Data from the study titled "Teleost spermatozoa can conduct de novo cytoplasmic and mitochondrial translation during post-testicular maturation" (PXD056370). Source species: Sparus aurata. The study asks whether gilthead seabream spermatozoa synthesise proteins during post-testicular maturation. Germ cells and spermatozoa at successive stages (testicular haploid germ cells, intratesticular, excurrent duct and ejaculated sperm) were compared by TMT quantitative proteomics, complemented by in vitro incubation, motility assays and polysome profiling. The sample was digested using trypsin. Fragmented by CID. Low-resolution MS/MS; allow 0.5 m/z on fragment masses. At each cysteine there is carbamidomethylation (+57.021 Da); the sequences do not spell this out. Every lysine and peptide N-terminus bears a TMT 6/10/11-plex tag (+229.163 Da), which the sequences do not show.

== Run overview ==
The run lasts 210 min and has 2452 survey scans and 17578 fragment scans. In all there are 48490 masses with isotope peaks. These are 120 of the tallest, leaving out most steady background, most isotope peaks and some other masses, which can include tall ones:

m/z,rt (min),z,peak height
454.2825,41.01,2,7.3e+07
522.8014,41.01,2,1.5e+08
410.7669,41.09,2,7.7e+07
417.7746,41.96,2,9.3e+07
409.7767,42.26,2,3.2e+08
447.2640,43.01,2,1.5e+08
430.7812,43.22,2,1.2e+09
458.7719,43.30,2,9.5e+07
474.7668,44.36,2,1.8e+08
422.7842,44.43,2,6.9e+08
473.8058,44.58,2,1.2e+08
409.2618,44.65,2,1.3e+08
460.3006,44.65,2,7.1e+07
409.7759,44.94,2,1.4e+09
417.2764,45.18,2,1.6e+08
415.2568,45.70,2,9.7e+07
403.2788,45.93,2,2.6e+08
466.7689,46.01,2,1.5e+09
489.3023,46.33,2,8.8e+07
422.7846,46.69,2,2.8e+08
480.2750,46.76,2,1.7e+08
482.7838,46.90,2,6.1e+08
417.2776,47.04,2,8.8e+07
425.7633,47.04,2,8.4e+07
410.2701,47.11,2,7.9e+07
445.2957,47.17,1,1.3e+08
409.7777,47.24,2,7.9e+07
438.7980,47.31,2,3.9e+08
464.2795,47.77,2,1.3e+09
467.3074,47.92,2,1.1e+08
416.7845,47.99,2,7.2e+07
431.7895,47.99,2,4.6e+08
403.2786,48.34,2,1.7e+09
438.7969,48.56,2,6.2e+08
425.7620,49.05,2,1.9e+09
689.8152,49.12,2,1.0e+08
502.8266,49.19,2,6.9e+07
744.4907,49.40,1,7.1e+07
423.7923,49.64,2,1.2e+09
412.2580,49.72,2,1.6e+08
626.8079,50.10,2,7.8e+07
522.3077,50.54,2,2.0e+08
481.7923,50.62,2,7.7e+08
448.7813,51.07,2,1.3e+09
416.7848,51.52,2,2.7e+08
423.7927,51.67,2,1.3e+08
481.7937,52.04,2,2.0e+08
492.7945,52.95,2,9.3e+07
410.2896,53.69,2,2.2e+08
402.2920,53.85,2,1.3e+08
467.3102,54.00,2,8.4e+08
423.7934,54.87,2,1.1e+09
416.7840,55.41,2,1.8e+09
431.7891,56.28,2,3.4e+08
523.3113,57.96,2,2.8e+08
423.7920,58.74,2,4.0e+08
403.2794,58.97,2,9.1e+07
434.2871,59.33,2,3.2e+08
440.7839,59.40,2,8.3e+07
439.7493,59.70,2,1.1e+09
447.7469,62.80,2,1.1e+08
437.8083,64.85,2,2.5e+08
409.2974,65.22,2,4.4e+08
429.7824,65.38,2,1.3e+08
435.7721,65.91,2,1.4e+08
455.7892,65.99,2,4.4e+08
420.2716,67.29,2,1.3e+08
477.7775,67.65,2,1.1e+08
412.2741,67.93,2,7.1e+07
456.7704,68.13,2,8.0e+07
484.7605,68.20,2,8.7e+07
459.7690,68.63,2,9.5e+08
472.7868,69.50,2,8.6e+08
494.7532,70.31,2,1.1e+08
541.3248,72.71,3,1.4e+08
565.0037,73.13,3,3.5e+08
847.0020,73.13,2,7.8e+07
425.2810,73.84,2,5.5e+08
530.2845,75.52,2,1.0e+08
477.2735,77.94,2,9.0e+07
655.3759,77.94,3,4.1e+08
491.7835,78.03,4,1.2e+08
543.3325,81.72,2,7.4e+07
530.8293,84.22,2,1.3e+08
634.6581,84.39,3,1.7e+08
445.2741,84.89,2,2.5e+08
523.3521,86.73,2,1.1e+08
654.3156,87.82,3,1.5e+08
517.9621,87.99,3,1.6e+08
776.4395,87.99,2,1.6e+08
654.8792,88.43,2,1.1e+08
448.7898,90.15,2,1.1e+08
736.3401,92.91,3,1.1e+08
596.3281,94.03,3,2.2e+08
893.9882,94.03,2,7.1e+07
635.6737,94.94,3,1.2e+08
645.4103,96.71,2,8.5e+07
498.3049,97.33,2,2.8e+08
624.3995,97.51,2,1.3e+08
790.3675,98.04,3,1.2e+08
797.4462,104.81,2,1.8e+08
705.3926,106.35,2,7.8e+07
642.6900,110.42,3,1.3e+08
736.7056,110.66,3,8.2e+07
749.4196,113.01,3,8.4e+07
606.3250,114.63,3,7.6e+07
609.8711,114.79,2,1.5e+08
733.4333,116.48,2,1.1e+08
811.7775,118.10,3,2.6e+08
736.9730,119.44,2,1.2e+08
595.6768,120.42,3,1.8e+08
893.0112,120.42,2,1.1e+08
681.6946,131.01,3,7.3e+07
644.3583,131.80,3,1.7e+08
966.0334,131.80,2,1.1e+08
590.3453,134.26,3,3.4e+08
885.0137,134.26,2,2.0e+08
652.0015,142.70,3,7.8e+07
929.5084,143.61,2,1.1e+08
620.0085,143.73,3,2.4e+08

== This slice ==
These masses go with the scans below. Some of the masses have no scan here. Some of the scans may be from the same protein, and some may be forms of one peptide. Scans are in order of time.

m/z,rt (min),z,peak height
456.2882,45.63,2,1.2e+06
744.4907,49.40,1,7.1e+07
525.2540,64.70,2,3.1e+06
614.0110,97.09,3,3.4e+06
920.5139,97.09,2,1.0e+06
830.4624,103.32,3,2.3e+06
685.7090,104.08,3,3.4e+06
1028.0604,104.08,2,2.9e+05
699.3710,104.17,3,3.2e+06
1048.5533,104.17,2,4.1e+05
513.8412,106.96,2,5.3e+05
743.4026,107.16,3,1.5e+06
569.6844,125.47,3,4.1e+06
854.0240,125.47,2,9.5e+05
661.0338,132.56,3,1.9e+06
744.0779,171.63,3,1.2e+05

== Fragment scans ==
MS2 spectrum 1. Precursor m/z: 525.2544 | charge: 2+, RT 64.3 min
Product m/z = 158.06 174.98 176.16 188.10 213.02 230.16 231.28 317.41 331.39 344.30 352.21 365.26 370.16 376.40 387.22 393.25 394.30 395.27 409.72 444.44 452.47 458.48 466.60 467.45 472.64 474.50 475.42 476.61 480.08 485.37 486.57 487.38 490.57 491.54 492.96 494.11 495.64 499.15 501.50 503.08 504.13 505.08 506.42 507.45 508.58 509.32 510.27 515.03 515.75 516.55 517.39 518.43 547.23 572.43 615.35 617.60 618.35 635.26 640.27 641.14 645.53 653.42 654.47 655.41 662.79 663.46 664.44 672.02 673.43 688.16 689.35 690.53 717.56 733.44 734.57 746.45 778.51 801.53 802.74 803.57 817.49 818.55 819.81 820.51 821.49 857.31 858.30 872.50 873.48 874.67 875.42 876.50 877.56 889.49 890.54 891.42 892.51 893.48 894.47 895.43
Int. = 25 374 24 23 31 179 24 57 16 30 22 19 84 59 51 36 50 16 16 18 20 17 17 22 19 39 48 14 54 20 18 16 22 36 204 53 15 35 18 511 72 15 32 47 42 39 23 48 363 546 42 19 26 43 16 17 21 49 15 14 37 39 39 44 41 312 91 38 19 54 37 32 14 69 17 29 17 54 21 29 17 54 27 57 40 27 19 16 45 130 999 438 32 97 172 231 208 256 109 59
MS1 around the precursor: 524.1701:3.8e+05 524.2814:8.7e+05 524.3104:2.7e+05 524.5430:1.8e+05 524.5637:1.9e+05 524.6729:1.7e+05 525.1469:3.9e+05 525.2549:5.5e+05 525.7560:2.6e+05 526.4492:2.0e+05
Candidate: no peptide assigned

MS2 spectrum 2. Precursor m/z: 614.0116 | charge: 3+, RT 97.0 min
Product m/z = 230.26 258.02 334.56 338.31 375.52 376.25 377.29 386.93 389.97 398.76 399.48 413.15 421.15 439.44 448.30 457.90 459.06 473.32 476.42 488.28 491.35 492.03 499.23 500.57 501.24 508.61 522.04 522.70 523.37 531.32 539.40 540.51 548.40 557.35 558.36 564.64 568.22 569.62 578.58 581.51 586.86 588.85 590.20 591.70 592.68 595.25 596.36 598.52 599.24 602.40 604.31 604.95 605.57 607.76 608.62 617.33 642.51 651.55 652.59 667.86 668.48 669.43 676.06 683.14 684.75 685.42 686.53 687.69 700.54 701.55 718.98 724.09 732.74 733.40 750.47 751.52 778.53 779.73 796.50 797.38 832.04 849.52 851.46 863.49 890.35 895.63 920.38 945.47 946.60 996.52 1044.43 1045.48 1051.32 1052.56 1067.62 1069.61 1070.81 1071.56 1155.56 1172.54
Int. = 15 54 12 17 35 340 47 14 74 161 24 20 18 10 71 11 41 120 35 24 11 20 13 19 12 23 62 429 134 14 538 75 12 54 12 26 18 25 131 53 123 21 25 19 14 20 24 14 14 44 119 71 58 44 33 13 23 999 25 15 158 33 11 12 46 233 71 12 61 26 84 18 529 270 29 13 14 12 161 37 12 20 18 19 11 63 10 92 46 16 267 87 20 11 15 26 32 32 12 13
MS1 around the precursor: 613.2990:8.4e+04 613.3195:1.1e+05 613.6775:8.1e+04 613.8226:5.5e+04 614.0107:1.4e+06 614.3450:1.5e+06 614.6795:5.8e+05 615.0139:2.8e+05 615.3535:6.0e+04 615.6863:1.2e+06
Candidate: EVVQPYVQEYK (confidence 99%)
Protein: Apolipoprotein A-I (apoa1, O42175)
Fragment annotation: 376.25: y1, 377.29: y1 iso1, 398.76: y4²⁺, 448.30: y5²⁺, 473.32: b6²⁺, 522.70: b7²⁺, 539.40: y2, 540.51: y2 iso1, 557.35: b3, 558.36: b3 iso1, 578.58: y7²⁺, 586.86: b8²⁺, 651.55: b9²⁺, 668.48: y3, 669.43: y3 iso1, 685.42: b4, 686.53: b4 iso1, 732.74: b10²⁺, 796.50: y4, 797.38: y4 iso1, 895.63: y5, 945.47: b6, 946.60: b6 iso1, 1044.43: b7, 1045.48: b7 iso1

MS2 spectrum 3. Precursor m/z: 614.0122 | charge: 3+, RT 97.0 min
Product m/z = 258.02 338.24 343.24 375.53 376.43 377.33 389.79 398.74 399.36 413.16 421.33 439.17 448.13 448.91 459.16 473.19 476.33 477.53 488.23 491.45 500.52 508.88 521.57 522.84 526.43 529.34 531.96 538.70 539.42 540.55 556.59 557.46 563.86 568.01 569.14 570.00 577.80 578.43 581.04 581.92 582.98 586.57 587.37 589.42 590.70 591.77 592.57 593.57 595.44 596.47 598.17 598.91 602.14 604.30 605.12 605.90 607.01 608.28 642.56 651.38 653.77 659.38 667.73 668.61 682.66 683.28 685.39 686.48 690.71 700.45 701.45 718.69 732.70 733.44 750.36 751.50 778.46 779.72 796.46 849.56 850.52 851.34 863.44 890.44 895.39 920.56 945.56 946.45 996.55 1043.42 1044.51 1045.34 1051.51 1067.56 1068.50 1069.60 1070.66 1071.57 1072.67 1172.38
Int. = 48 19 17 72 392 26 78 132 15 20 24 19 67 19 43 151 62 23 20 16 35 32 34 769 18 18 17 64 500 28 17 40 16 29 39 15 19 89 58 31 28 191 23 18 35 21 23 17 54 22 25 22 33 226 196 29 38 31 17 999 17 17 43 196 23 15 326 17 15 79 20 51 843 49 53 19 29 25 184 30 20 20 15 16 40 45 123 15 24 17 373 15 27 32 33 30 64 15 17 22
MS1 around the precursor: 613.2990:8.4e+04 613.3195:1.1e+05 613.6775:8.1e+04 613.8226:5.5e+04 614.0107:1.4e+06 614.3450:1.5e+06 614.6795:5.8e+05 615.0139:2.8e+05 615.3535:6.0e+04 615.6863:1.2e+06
Same precursor as scan 2 and at about the same time. Recurring here: that scan's b8²⁺, b9²⁺, y1, y2, y3, y4, y4²⁺ and y7²⁺.
Candidate: EVVQPYVQEYK (confidence 99%)
Protein: Apolipoprotein A-I (apoa1, O42175)
Fragment annotation: 376.43: y1, 377.33: y1 iso1, 398.74: y4²⁺, 473.19: b6²⁺, 522.84: b7²⁺, 539.42: y2, 540.55: y2 iso1, 557.46: b3, 578.43: y7²⁺, 586.57: b8²⁺, 651.38: b9²⁺, 668.61: y3, 685.39: b4, 686.48: b4 iso1, 732.70: b10²⁺ or y10-H2O²⁺, 778.46: y4-H2O, 796.46: y4, 945.56: b6, 946.45: b6 iso1, 1044.51: b7, 1045.34: b7 iso1

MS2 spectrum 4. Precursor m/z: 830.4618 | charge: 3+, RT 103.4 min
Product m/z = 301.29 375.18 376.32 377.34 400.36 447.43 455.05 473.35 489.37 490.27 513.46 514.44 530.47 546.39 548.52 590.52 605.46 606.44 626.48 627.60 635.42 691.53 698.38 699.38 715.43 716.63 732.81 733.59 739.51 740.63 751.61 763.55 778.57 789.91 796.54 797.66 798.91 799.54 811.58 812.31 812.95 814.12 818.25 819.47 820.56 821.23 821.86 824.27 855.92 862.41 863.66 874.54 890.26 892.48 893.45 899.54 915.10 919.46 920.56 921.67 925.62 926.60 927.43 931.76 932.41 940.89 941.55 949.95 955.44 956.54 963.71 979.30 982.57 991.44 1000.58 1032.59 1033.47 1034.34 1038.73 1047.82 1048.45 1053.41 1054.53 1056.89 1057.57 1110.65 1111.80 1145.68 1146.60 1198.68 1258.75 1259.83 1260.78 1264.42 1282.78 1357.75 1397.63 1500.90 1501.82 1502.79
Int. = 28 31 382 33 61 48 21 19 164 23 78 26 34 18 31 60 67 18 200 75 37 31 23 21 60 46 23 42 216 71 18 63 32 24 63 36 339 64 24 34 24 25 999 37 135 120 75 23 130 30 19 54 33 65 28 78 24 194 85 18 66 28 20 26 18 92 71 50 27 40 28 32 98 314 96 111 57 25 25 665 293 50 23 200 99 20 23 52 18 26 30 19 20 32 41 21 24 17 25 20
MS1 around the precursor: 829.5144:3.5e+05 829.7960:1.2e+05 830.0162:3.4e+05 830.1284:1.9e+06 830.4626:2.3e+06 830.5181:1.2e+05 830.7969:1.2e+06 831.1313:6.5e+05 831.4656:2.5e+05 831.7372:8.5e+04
Candidate: TAAELLQNQAQQAGGSTTLK picked at isotope +1 (confidence 99%)
Protein: NFKB repressing factor (NKRF, A0A671X553)
Fragment annotation: 376.32: y1, 377.34: y1 iso1, 473.35: b3, 489.37: y2, 490.27: y2 iso1, 590.52: y3, 626.48: b10-H2O²⁺, 691.53: y4, 715.43: b5, 778.57: y5, 798.91: b13²⁺, 818.25: b14-H2O²⁺, 855.92: b15²⁺, 874.54: y7-H2O, 892.48: y7, 893.45: y7 iso1, 940.89: b17-H2O²⁺, 956.54: b7, 963.71: y8, 991.44: b18-H2O²⁺, 1000.58: b18²⁺, 1047.82: b19-H2O²⁺, 1056.89: b19²⁺, 1198.68: b9, 1397.63: b11

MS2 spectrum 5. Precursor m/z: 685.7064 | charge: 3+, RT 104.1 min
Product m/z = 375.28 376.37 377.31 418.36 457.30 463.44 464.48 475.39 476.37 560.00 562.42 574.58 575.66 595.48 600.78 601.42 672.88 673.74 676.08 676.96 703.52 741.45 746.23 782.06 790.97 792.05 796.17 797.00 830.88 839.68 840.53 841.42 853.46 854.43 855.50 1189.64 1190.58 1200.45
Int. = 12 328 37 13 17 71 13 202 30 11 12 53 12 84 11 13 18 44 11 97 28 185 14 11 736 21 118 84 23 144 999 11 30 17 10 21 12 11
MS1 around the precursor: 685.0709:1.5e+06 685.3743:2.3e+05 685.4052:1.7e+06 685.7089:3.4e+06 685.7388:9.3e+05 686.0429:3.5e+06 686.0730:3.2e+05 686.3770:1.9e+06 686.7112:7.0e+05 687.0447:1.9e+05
Candidate: VTVQGSEMGAYEVVK (confidence 90%)
Protein: Malate dehydrogenase (MDH1, A0A671TE49)
Fragment annotation: 376.37: y1, 377.31: y1 iso1, 475.39: y2, 476.37: y2 iso1, 574.58: y3, 575.66: y3 iso1, 595.48: b10²⁺, 676.96: b11²⁺, 703.52: y4, 741.45: b12²⁺, 790.97: b13²⁺, 840.53: b14²⁺, 1189.64: b10, 1190.58: b10 iso1

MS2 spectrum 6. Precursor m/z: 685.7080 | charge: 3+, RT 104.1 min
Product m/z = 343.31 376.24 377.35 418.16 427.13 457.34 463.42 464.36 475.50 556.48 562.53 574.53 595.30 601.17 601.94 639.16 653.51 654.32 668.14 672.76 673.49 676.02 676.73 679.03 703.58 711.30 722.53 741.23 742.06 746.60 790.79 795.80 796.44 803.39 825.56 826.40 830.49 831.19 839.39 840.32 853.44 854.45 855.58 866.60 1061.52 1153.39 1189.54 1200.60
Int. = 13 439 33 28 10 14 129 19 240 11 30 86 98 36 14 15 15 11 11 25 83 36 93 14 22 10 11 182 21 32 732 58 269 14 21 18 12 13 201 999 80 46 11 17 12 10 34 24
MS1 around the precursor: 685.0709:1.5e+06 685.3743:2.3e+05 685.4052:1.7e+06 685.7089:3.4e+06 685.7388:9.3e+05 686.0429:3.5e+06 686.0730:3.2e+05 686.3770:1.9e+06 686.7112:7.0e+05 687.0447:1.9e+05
The same precursor as scan 5 and at about the same time. The peaks in common include that scan's b11²⁺, b12²⁺, b13²⁺, b14²⁺, y1, y2, y3 and y4.
Candidate: VTVQGSEMGAYEVVK (confidence 90%)
Protein: Malate dehydrogenase (MDH1, A0A671TE49)
Fragment annotation: 376.24: y1, 377.35: y1 iso1, 475.50: y2, 574.53: y3, 595.30: b10²⁺, 676.73: b11²⁺, 703.58: y4, 741.23: b12²⁺, 790.79: b13²⁺, 840.32: b14²⁺, 1189.54: b10

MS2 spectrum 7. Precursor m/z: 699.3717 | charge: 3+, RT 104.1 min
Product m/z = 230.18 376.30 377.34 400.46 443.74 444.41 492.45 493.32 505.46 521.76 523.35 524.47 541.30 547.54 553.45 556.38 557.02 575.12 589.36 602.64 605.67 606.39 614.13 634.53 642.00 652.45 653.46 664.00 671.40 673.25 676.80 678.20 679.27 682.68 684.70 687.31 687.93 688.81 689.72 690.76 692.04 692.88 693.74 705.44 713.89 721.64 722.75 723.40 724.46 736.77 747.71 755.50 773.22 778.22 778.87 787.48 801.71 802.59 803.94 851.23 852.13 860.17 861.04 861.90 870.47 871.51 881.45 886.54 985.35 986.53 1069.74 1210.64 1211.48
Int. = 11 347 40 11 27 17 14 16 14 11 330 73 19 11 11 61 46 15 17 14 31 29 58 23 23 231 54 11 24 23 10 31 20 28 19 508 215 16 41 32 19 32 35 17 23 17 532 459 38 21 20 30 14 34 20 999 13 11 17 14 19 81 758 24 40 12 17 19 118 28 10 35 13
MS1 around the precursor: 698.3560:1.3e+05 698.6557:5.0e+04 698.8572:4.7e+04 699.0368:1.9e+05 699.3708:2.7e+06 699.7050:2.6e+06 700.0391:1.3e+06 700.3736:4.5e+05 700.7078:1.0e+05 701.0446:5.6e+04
Candidate: AVNQLDDPQYAEFK (confidence 99%)
Protein: Apolipoprotein A-I (apoa1, O42175)
Fragment annotation: 376.30: y1, 377.34: y1 iso1, 443.74: y5²⁺, 523.35: y2, 524.47: y2 iso1, 556.38: y7²⁺, 652.45: y3, 653.46: y3 iso1, 671.40: y9²⁺, 687.31: b10²⁺, 713.89: b11-H2O²⁺, 722.75: b11²⁺, 723.40: y4, 724.46: y4 iso1, 755.50: b5, 787.48: b12²⁺, 861.04: b13²⁺, 870.47: b6, 871.51: b6 iso1, 985.35: b7, 986.53: b7 iso1, 1210.64: b9, 1211.48: b9 iso1

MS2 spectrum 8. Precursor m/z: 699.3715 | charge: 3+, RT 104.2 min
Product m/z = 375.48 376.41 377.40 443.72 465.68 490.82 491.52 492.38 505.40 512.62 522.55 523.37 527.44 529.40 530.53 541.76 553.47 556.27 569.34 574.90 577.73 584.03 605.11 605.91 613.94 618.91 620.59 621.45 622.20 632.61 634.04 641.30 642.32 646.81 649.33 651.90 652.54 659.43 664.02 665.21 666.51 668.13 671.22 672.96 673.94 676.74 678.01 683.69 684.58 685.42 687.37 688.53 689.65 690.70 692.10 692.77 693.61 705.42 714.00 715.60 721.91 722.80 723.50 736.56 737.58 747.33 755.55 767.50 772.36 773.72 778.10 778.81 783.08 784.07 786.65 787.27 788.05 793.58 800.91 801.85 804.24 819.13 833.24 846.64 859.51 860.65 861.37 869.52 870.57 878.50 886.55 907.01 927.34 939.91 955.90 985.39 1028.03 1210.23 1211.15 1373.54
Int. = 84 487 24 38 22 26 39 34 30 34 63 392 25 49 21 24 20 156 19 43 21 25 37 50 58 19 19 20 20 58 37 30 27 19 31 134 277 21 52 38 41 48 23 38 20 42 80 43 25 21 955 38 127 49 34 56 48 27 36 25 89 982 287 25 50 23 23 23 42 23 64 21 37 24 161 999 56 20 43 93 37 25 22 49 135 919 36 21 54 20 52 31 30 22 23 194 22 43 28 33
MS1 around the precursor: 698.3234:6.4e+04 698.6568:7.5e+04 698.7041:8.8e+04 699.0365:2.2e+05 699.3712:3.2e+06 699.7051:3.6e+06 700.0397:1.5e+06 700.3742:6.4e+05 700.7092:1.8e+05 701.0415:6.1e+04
Same precursor as scan 7 and at about the same time. The peaks in common include scan 7's b11²⁺, b12²⁺, b13²⁺, y1, y2, y3, y4 and y7²⁺.
Candidate: AVNQLDDPQYAEFK (confidence 99%)
Protein: Apolipoprotein A-I (apoa1, O42175)
Fragment annotation: 376.41: y1, 377.40: y1 iso1, 523.37: y2, 556.27: y7²⁺, 652.54: y3, 687.37: b10²⁺, 722.80: b11²⁺, 723.50: y4, 755.55: b5, 787.27: b12²⁺, 860.65: b13²⁺, 870.57: b6, 886.55: y5, 985.39: b7

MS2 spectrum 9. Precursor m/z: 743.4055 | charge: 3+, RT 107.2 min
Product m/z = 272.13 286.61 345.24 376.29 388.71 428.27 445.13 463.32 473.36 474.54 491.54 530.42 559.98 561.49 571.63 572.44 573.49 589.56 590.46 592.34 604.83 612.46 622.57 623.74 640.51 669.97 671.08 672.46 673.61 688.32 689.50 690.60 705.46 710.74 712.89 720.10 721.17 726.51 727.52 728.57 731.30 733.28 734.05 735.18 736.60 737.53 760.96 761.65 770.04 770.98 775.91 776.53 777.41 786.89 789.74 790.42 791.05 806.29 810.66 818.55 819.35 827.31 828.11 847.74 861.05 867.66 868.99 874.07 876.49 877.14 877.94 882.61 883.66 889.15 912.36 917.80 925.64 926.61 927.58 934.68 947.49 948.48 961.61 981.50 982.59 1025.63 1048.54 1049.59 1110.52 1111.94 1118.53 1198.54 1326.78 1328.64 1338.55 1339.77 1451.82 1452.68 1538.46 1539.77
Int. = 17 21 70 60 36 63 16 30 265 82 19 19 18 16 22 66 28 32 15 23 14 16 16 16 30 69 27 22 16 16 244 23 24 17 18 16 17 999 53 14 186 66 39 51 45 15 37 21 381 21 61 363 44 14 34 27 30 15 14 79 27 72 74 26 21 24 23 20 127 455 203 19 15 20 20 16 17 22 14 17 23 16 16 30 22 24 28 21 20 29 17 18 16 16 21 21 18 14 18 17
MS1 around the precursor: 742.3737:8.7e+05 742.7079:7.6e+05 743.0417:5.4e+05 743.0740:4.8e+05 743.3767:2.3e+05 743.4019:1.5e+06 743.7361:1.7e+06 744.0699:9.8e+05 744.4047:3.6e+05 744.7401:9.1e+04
Candidate: VVPNGWVQGGDISPESK picked at isotope +1 (confidence 90%); or VVPN(deam)GWVQGGDISPESK (confidence 5%)
A deamidated peptide is hard to tell from a heavier isotope of the unmodified one.
Protein: Peptidylprolyl isomerase (cyclophilin)-like 6 (PPIL6, A0A671V4T7)
Fragment annotation (first sequence): 376.29: y1, 428.27: b2, 463.32: y2, 592.34: y3, 669.97: b11²⁺, 672.46: y4-NH3, 689.50: y4, 690.60: y4 iso1, 726.51: b12²⁺, 770.04: b13²⁺, 776.53: y5, 777.41: y5 iso1, 818.55: b14²⁺, 926.61: b16²⁺, 981.50: b7, 982.59: b7 iso1

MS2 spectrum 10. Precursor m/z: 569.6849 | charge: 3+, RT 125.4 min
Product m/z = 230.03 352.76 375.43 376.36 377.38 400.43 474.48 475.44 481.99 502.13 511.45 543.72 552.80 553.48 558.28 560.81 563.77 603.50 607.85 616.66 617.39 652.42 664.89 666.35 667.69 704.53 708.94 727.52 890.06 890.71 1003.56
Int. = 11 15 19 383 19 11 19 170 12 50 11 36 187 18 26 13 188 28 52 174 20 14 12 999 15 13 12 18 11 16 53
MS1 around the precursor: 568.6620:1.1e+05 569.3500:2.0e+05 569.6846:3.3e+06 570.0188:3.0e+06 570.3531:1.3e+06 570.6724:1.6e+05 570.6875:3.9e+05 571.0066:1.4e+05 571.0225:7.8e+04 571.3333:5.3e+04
Candidate: AVLDVYLTQVK (confidence 99%)
Protein: Apolipoprotein A-I (apoa1, O42175)
Fragment annotation: 376.36: y1, 377.38: y1 iso1, 475.44: y2, 552.80: b8²⁺, 563.77: prec-H2O³⁺, 603.50: y3, 607.85: b9-H2O²⁺, 616.66: b9²⁺, 666.35: b10²⁺, 727.52: b5, 1003.56: b7

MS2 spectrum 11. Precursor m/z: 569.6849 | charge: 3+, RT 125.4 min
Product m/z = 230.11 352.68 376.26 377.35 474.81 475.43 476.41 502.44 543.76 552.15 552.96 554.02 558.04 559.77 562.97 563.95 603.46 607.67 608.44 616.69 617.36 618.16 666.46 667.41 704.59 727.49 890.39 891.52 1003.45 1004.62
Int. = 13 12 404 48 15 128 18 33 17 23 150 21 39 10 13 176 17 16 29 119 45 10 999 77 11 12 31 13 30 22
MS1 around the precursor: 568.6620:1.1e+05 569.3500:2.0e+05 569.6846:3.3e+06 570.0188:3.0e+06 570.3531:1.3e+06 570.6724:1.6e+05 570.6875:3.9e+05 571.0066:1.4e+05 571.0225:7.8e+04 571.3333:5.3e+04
Same precursor as scan 10 and at about the same time. The peaks in common include that scan's b5, b7, b8²⁺, b9²⁺, b10²⁺, y1 and y2.
Candidate: AVLDVYLTQVK (confidence 99%)
Protein: Apolipoprotein A-I (apoa1, O42175)
Fragment annotation: 376.26: y1, 377.35: y1 iso1, 475.43: y2, 476.41: y2 iso1, 502.44: b7²⁺, 552.96: b8²⁺, 563.95: prec-H2O³⁺, 616.69: b9²⁺, 666.46: b10²⁺, 727.49: b5, 890.39: b6, 891.52: b6 iso1, 1003.45: b7, 1004.62: b7 iso1

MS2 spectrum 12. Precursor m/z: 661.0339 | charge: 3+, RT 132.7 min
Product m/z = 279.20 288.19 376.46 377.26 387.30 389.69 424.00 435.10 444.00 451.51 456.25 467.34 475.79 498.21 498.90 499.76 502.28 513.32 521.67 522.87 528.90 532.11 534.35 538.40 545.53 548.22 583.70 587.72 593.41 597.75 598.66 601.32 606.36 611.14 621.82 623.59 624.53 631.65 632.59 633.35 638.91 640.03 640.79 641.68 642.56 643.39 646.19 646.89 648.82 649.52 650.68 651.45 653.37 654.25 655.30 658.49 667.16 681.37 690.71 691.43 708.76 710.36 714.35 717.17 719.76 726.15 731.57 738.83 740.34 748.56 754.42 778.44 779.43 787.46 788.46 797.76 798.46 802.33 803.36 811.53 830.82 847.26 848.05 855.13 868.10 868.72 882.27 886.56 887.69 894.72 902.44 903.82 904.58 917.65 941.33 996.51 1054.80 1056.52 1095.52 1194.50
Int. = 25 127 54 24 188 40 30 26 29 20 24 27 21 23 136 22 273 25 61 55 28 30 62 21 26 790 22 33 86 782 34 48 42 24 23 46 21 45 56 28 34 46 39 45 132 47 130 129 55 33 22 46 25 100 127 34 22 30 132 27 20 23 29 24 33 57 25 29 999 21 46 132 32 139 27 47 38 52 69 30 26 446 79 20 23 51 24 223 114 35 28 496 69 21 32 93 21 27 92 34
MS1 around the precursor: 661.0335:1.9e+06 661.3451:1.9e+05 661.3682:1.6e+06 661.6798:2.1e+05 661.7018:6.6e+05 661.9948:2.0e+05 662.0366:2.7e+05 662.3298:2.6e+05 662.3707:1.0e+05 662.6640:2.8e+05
Candidate: TYVAFGQVVEGVDVLR (confidence 99%)
Protein: Peptidylprolyl isomerase (cyclophilin)-like 6 (PPIL6, A0A671V4T7)
Fragment annotation: 288.19: y2, 387.30: y3, 498.90: b7²⁺, 502.28: y4, 548.22: b8²⁺, 593.41: b3, 597.75: b9²⁺, 601.32: y5, 655.30: prec-H2O³⁺, 658.49: y6, 690.71: b11²⁺, 740.34: b12²⁺, 787.46: y7, 788.46: y7 iso1, 811.53: b5, 847.26: b14²⁺, 886.56: y8, 887.69: y8 iso1, 903.82: b15²⁺, 996.51: b7, 1095.52: b8

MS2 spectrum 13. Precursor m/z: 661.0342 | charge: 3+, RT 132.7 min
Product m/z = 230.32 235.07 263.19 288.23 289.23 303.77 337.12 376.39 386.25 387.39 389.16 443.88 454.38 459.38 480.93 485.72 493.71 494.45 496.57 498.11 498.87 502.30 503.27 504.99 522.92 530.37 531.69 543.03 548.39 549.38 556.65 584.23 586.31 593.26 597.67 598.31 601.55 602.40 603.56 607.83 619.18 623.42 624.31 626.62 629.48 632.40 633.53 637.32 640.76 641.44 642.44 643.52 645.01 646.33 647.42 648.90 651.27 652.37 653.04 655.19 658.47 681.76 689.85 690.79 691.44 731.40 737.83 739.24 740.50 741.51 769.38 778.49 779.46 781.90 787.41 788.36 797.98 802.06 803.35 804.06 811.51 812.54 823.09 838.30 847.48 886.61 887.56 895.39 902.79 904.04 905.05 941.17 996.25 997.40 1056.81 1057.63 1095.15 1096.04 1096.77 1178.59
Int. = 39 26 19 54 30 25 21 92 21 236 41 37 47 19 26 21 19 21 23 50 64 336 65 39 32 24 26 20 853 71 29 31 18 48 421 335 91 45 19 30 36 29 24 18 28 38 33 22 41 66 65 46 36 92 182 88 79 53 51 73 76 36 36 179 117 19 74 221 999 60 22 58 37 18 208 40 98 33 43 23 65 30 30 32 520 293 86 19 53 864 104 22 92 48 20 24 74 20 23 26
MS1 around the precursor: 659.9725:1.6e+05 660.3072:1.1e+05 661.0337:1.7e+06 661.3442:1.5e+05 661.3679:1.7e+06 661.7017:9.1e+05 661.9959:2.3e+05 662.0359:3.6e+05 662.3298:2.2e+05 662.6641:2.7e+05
The same precursor as scan 12 and at about the same time. The peaks in common include that scan's b15²⁺, y2, y3, y4, y5, y6, y7 and y8.
Candidate: TYVAFGQVVEGVDVLR (confidence 99%)
Protein: Peptidylprolyl isomerase (cyclophilin)-like 6 (PPIL6, A0A671V4T7)
Fragment annotation: 288.23: y2, 387.39: y3, 443.88: y8²⁺, 494.45: b2, 502.30: y4, 503.27: y4 iso1, 548.39: b8²⁺, 593.26: b3, 597.67: b9²⁺, 601.55: y5, 602.40: y5 iso1, 646.33: b4-H2O, 647.42: b4-NH3, 658.47: y6, 690.79: b11²⁺, 740.50: b12²⁺, 787.41: y7, 788.36: y7 iso1, 797.98: b13²⁺, 811.51: b5, 812.54: b5 iso1, 847.48: b14²⁺, 886.61: y8, 887.56: y8 iso1, 904.04: b15²⁺

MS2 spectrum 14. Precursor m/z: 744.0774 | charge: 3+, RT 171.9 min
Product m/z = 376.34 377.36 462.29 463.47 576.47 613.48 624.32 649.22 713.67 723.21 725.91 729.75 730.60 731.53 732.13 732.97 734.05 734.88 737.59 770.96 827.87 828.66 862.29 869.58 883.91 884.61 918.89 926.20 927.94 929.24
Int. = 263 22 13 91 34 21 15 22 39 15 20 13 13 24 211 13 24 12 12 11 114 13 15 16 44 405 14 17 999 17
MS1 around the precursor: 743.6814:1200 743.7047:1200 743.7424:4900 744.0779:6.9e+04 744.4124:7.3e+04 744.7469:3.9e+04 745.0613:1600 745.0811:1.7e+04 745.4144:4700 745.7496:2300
Candidate: SPQEVVDELAEDILSK (confidence 90%)
Protein: Dynein axonemal heavy chain 3 (DNAH3, A0A671XYC5)
Fragment annotation: 376.34: y1, 377.36: y1 iso1, 463.47: y2, 576.47: y3, 827.87: b13²⁺, 884.61: b14²⁺, 927.94: b15²⁺

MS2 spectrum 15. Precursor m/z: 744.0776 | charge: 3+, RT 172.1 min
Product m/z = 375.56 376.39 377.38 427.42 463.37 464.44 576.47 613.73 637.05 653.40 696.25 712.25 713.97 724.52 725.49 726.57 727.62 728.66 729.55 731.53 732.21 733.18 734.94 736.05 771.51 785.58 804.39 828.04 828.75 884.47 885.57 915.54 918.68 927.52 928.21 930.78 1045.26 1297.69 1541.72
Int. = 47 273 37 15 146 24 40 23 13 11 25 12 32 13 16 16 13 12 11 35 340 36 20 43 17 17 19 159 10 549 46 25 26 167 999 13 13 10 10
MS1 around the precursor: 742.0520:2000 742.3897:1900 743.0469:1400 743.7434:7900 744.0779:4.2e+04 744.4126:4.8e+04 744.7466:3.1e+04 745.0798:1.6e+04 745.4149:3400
The same precursor as scan 14 and at about the same time. The peaks in common include scan 14's b13²⁺, b14²⁺, b15²⁺, y1, y2 and y3.
Candidate: SPQEVVDELAEDILSK (confidence 90%)
Protein: Dynein axonemal heavy chain 3 (DNAH3, A0A671XYC5)
Fragment annotation: 376.39: y1, 377.38: y1 iso1, 463.37: y2, 464.44: y2 iso1, 576.47: y3, 613.73: b9²⁺, 713.97: b11²⁺, 828.04: b13²⁺, 884.47: b14²⁺, 915.54: y6-H2O, 928.21: b15²⁺, 1297.69: b10

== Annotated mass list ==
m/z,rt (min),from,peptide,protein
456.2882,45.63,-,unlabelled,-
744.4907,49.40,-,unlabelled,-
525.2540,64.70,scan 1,unlabelled,-
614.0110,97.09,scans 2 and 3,EVVQPYVQEYK,apoa1
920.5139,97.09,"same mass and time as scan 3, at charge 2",EVVQPYVQEYK,apoa1
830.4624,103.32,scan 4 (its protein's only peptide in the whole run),TAAELLQNQAQQAGGSTTLK picked at isotope +1,NKRF (rests on one peptide)
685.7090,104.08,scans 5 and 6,VTVQGSEMGAYEVVK,MDH1
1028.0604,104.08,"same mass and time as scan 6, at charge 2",VTVQGSEMGAYEVVK,MDH1
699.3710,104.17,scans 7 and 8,AVNQLDDPQYAEFK,apoa1
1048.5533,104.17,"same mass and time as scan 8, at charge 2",AVNQLDDPQYAEFK,apoa1
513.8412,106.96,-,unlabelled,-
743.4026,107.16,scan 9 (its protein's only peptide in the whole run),VVPNGWVQGGDISPESK picked at isotope +1,PPIL6 (rests on one peptide)
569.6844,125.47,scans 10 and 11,AVLDVYLTQVK,apoa1
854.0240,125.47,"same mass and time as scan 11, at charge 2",AVLDVYLTQVK,apoa1
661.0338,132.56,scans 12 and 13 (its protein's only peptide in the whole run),TYVAFGQVVEGVDVLR,PPIL6 (rests on one peptide)
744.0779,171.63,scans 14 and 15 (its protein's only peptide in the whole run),SPQEVVDELAEDILSK,DNAH3 (rests on one peptide)

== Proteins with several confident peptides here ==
- Scans 2, 3, 7, 8, 10 and 11: 3 peptides of Apolipoprotein A-I (apoa1, O42175). These scans cover residues 34-44, 50-63 and 203-213 of its 260 residues.
- Scans 9, 12 and 13: 2 peptides of Peptidylprolyl isomerase (cyclophilin)-like 6 (PPIL6, A0A671V4T7). These scans cover residues 210-226 and 280-295 of its 321 residues.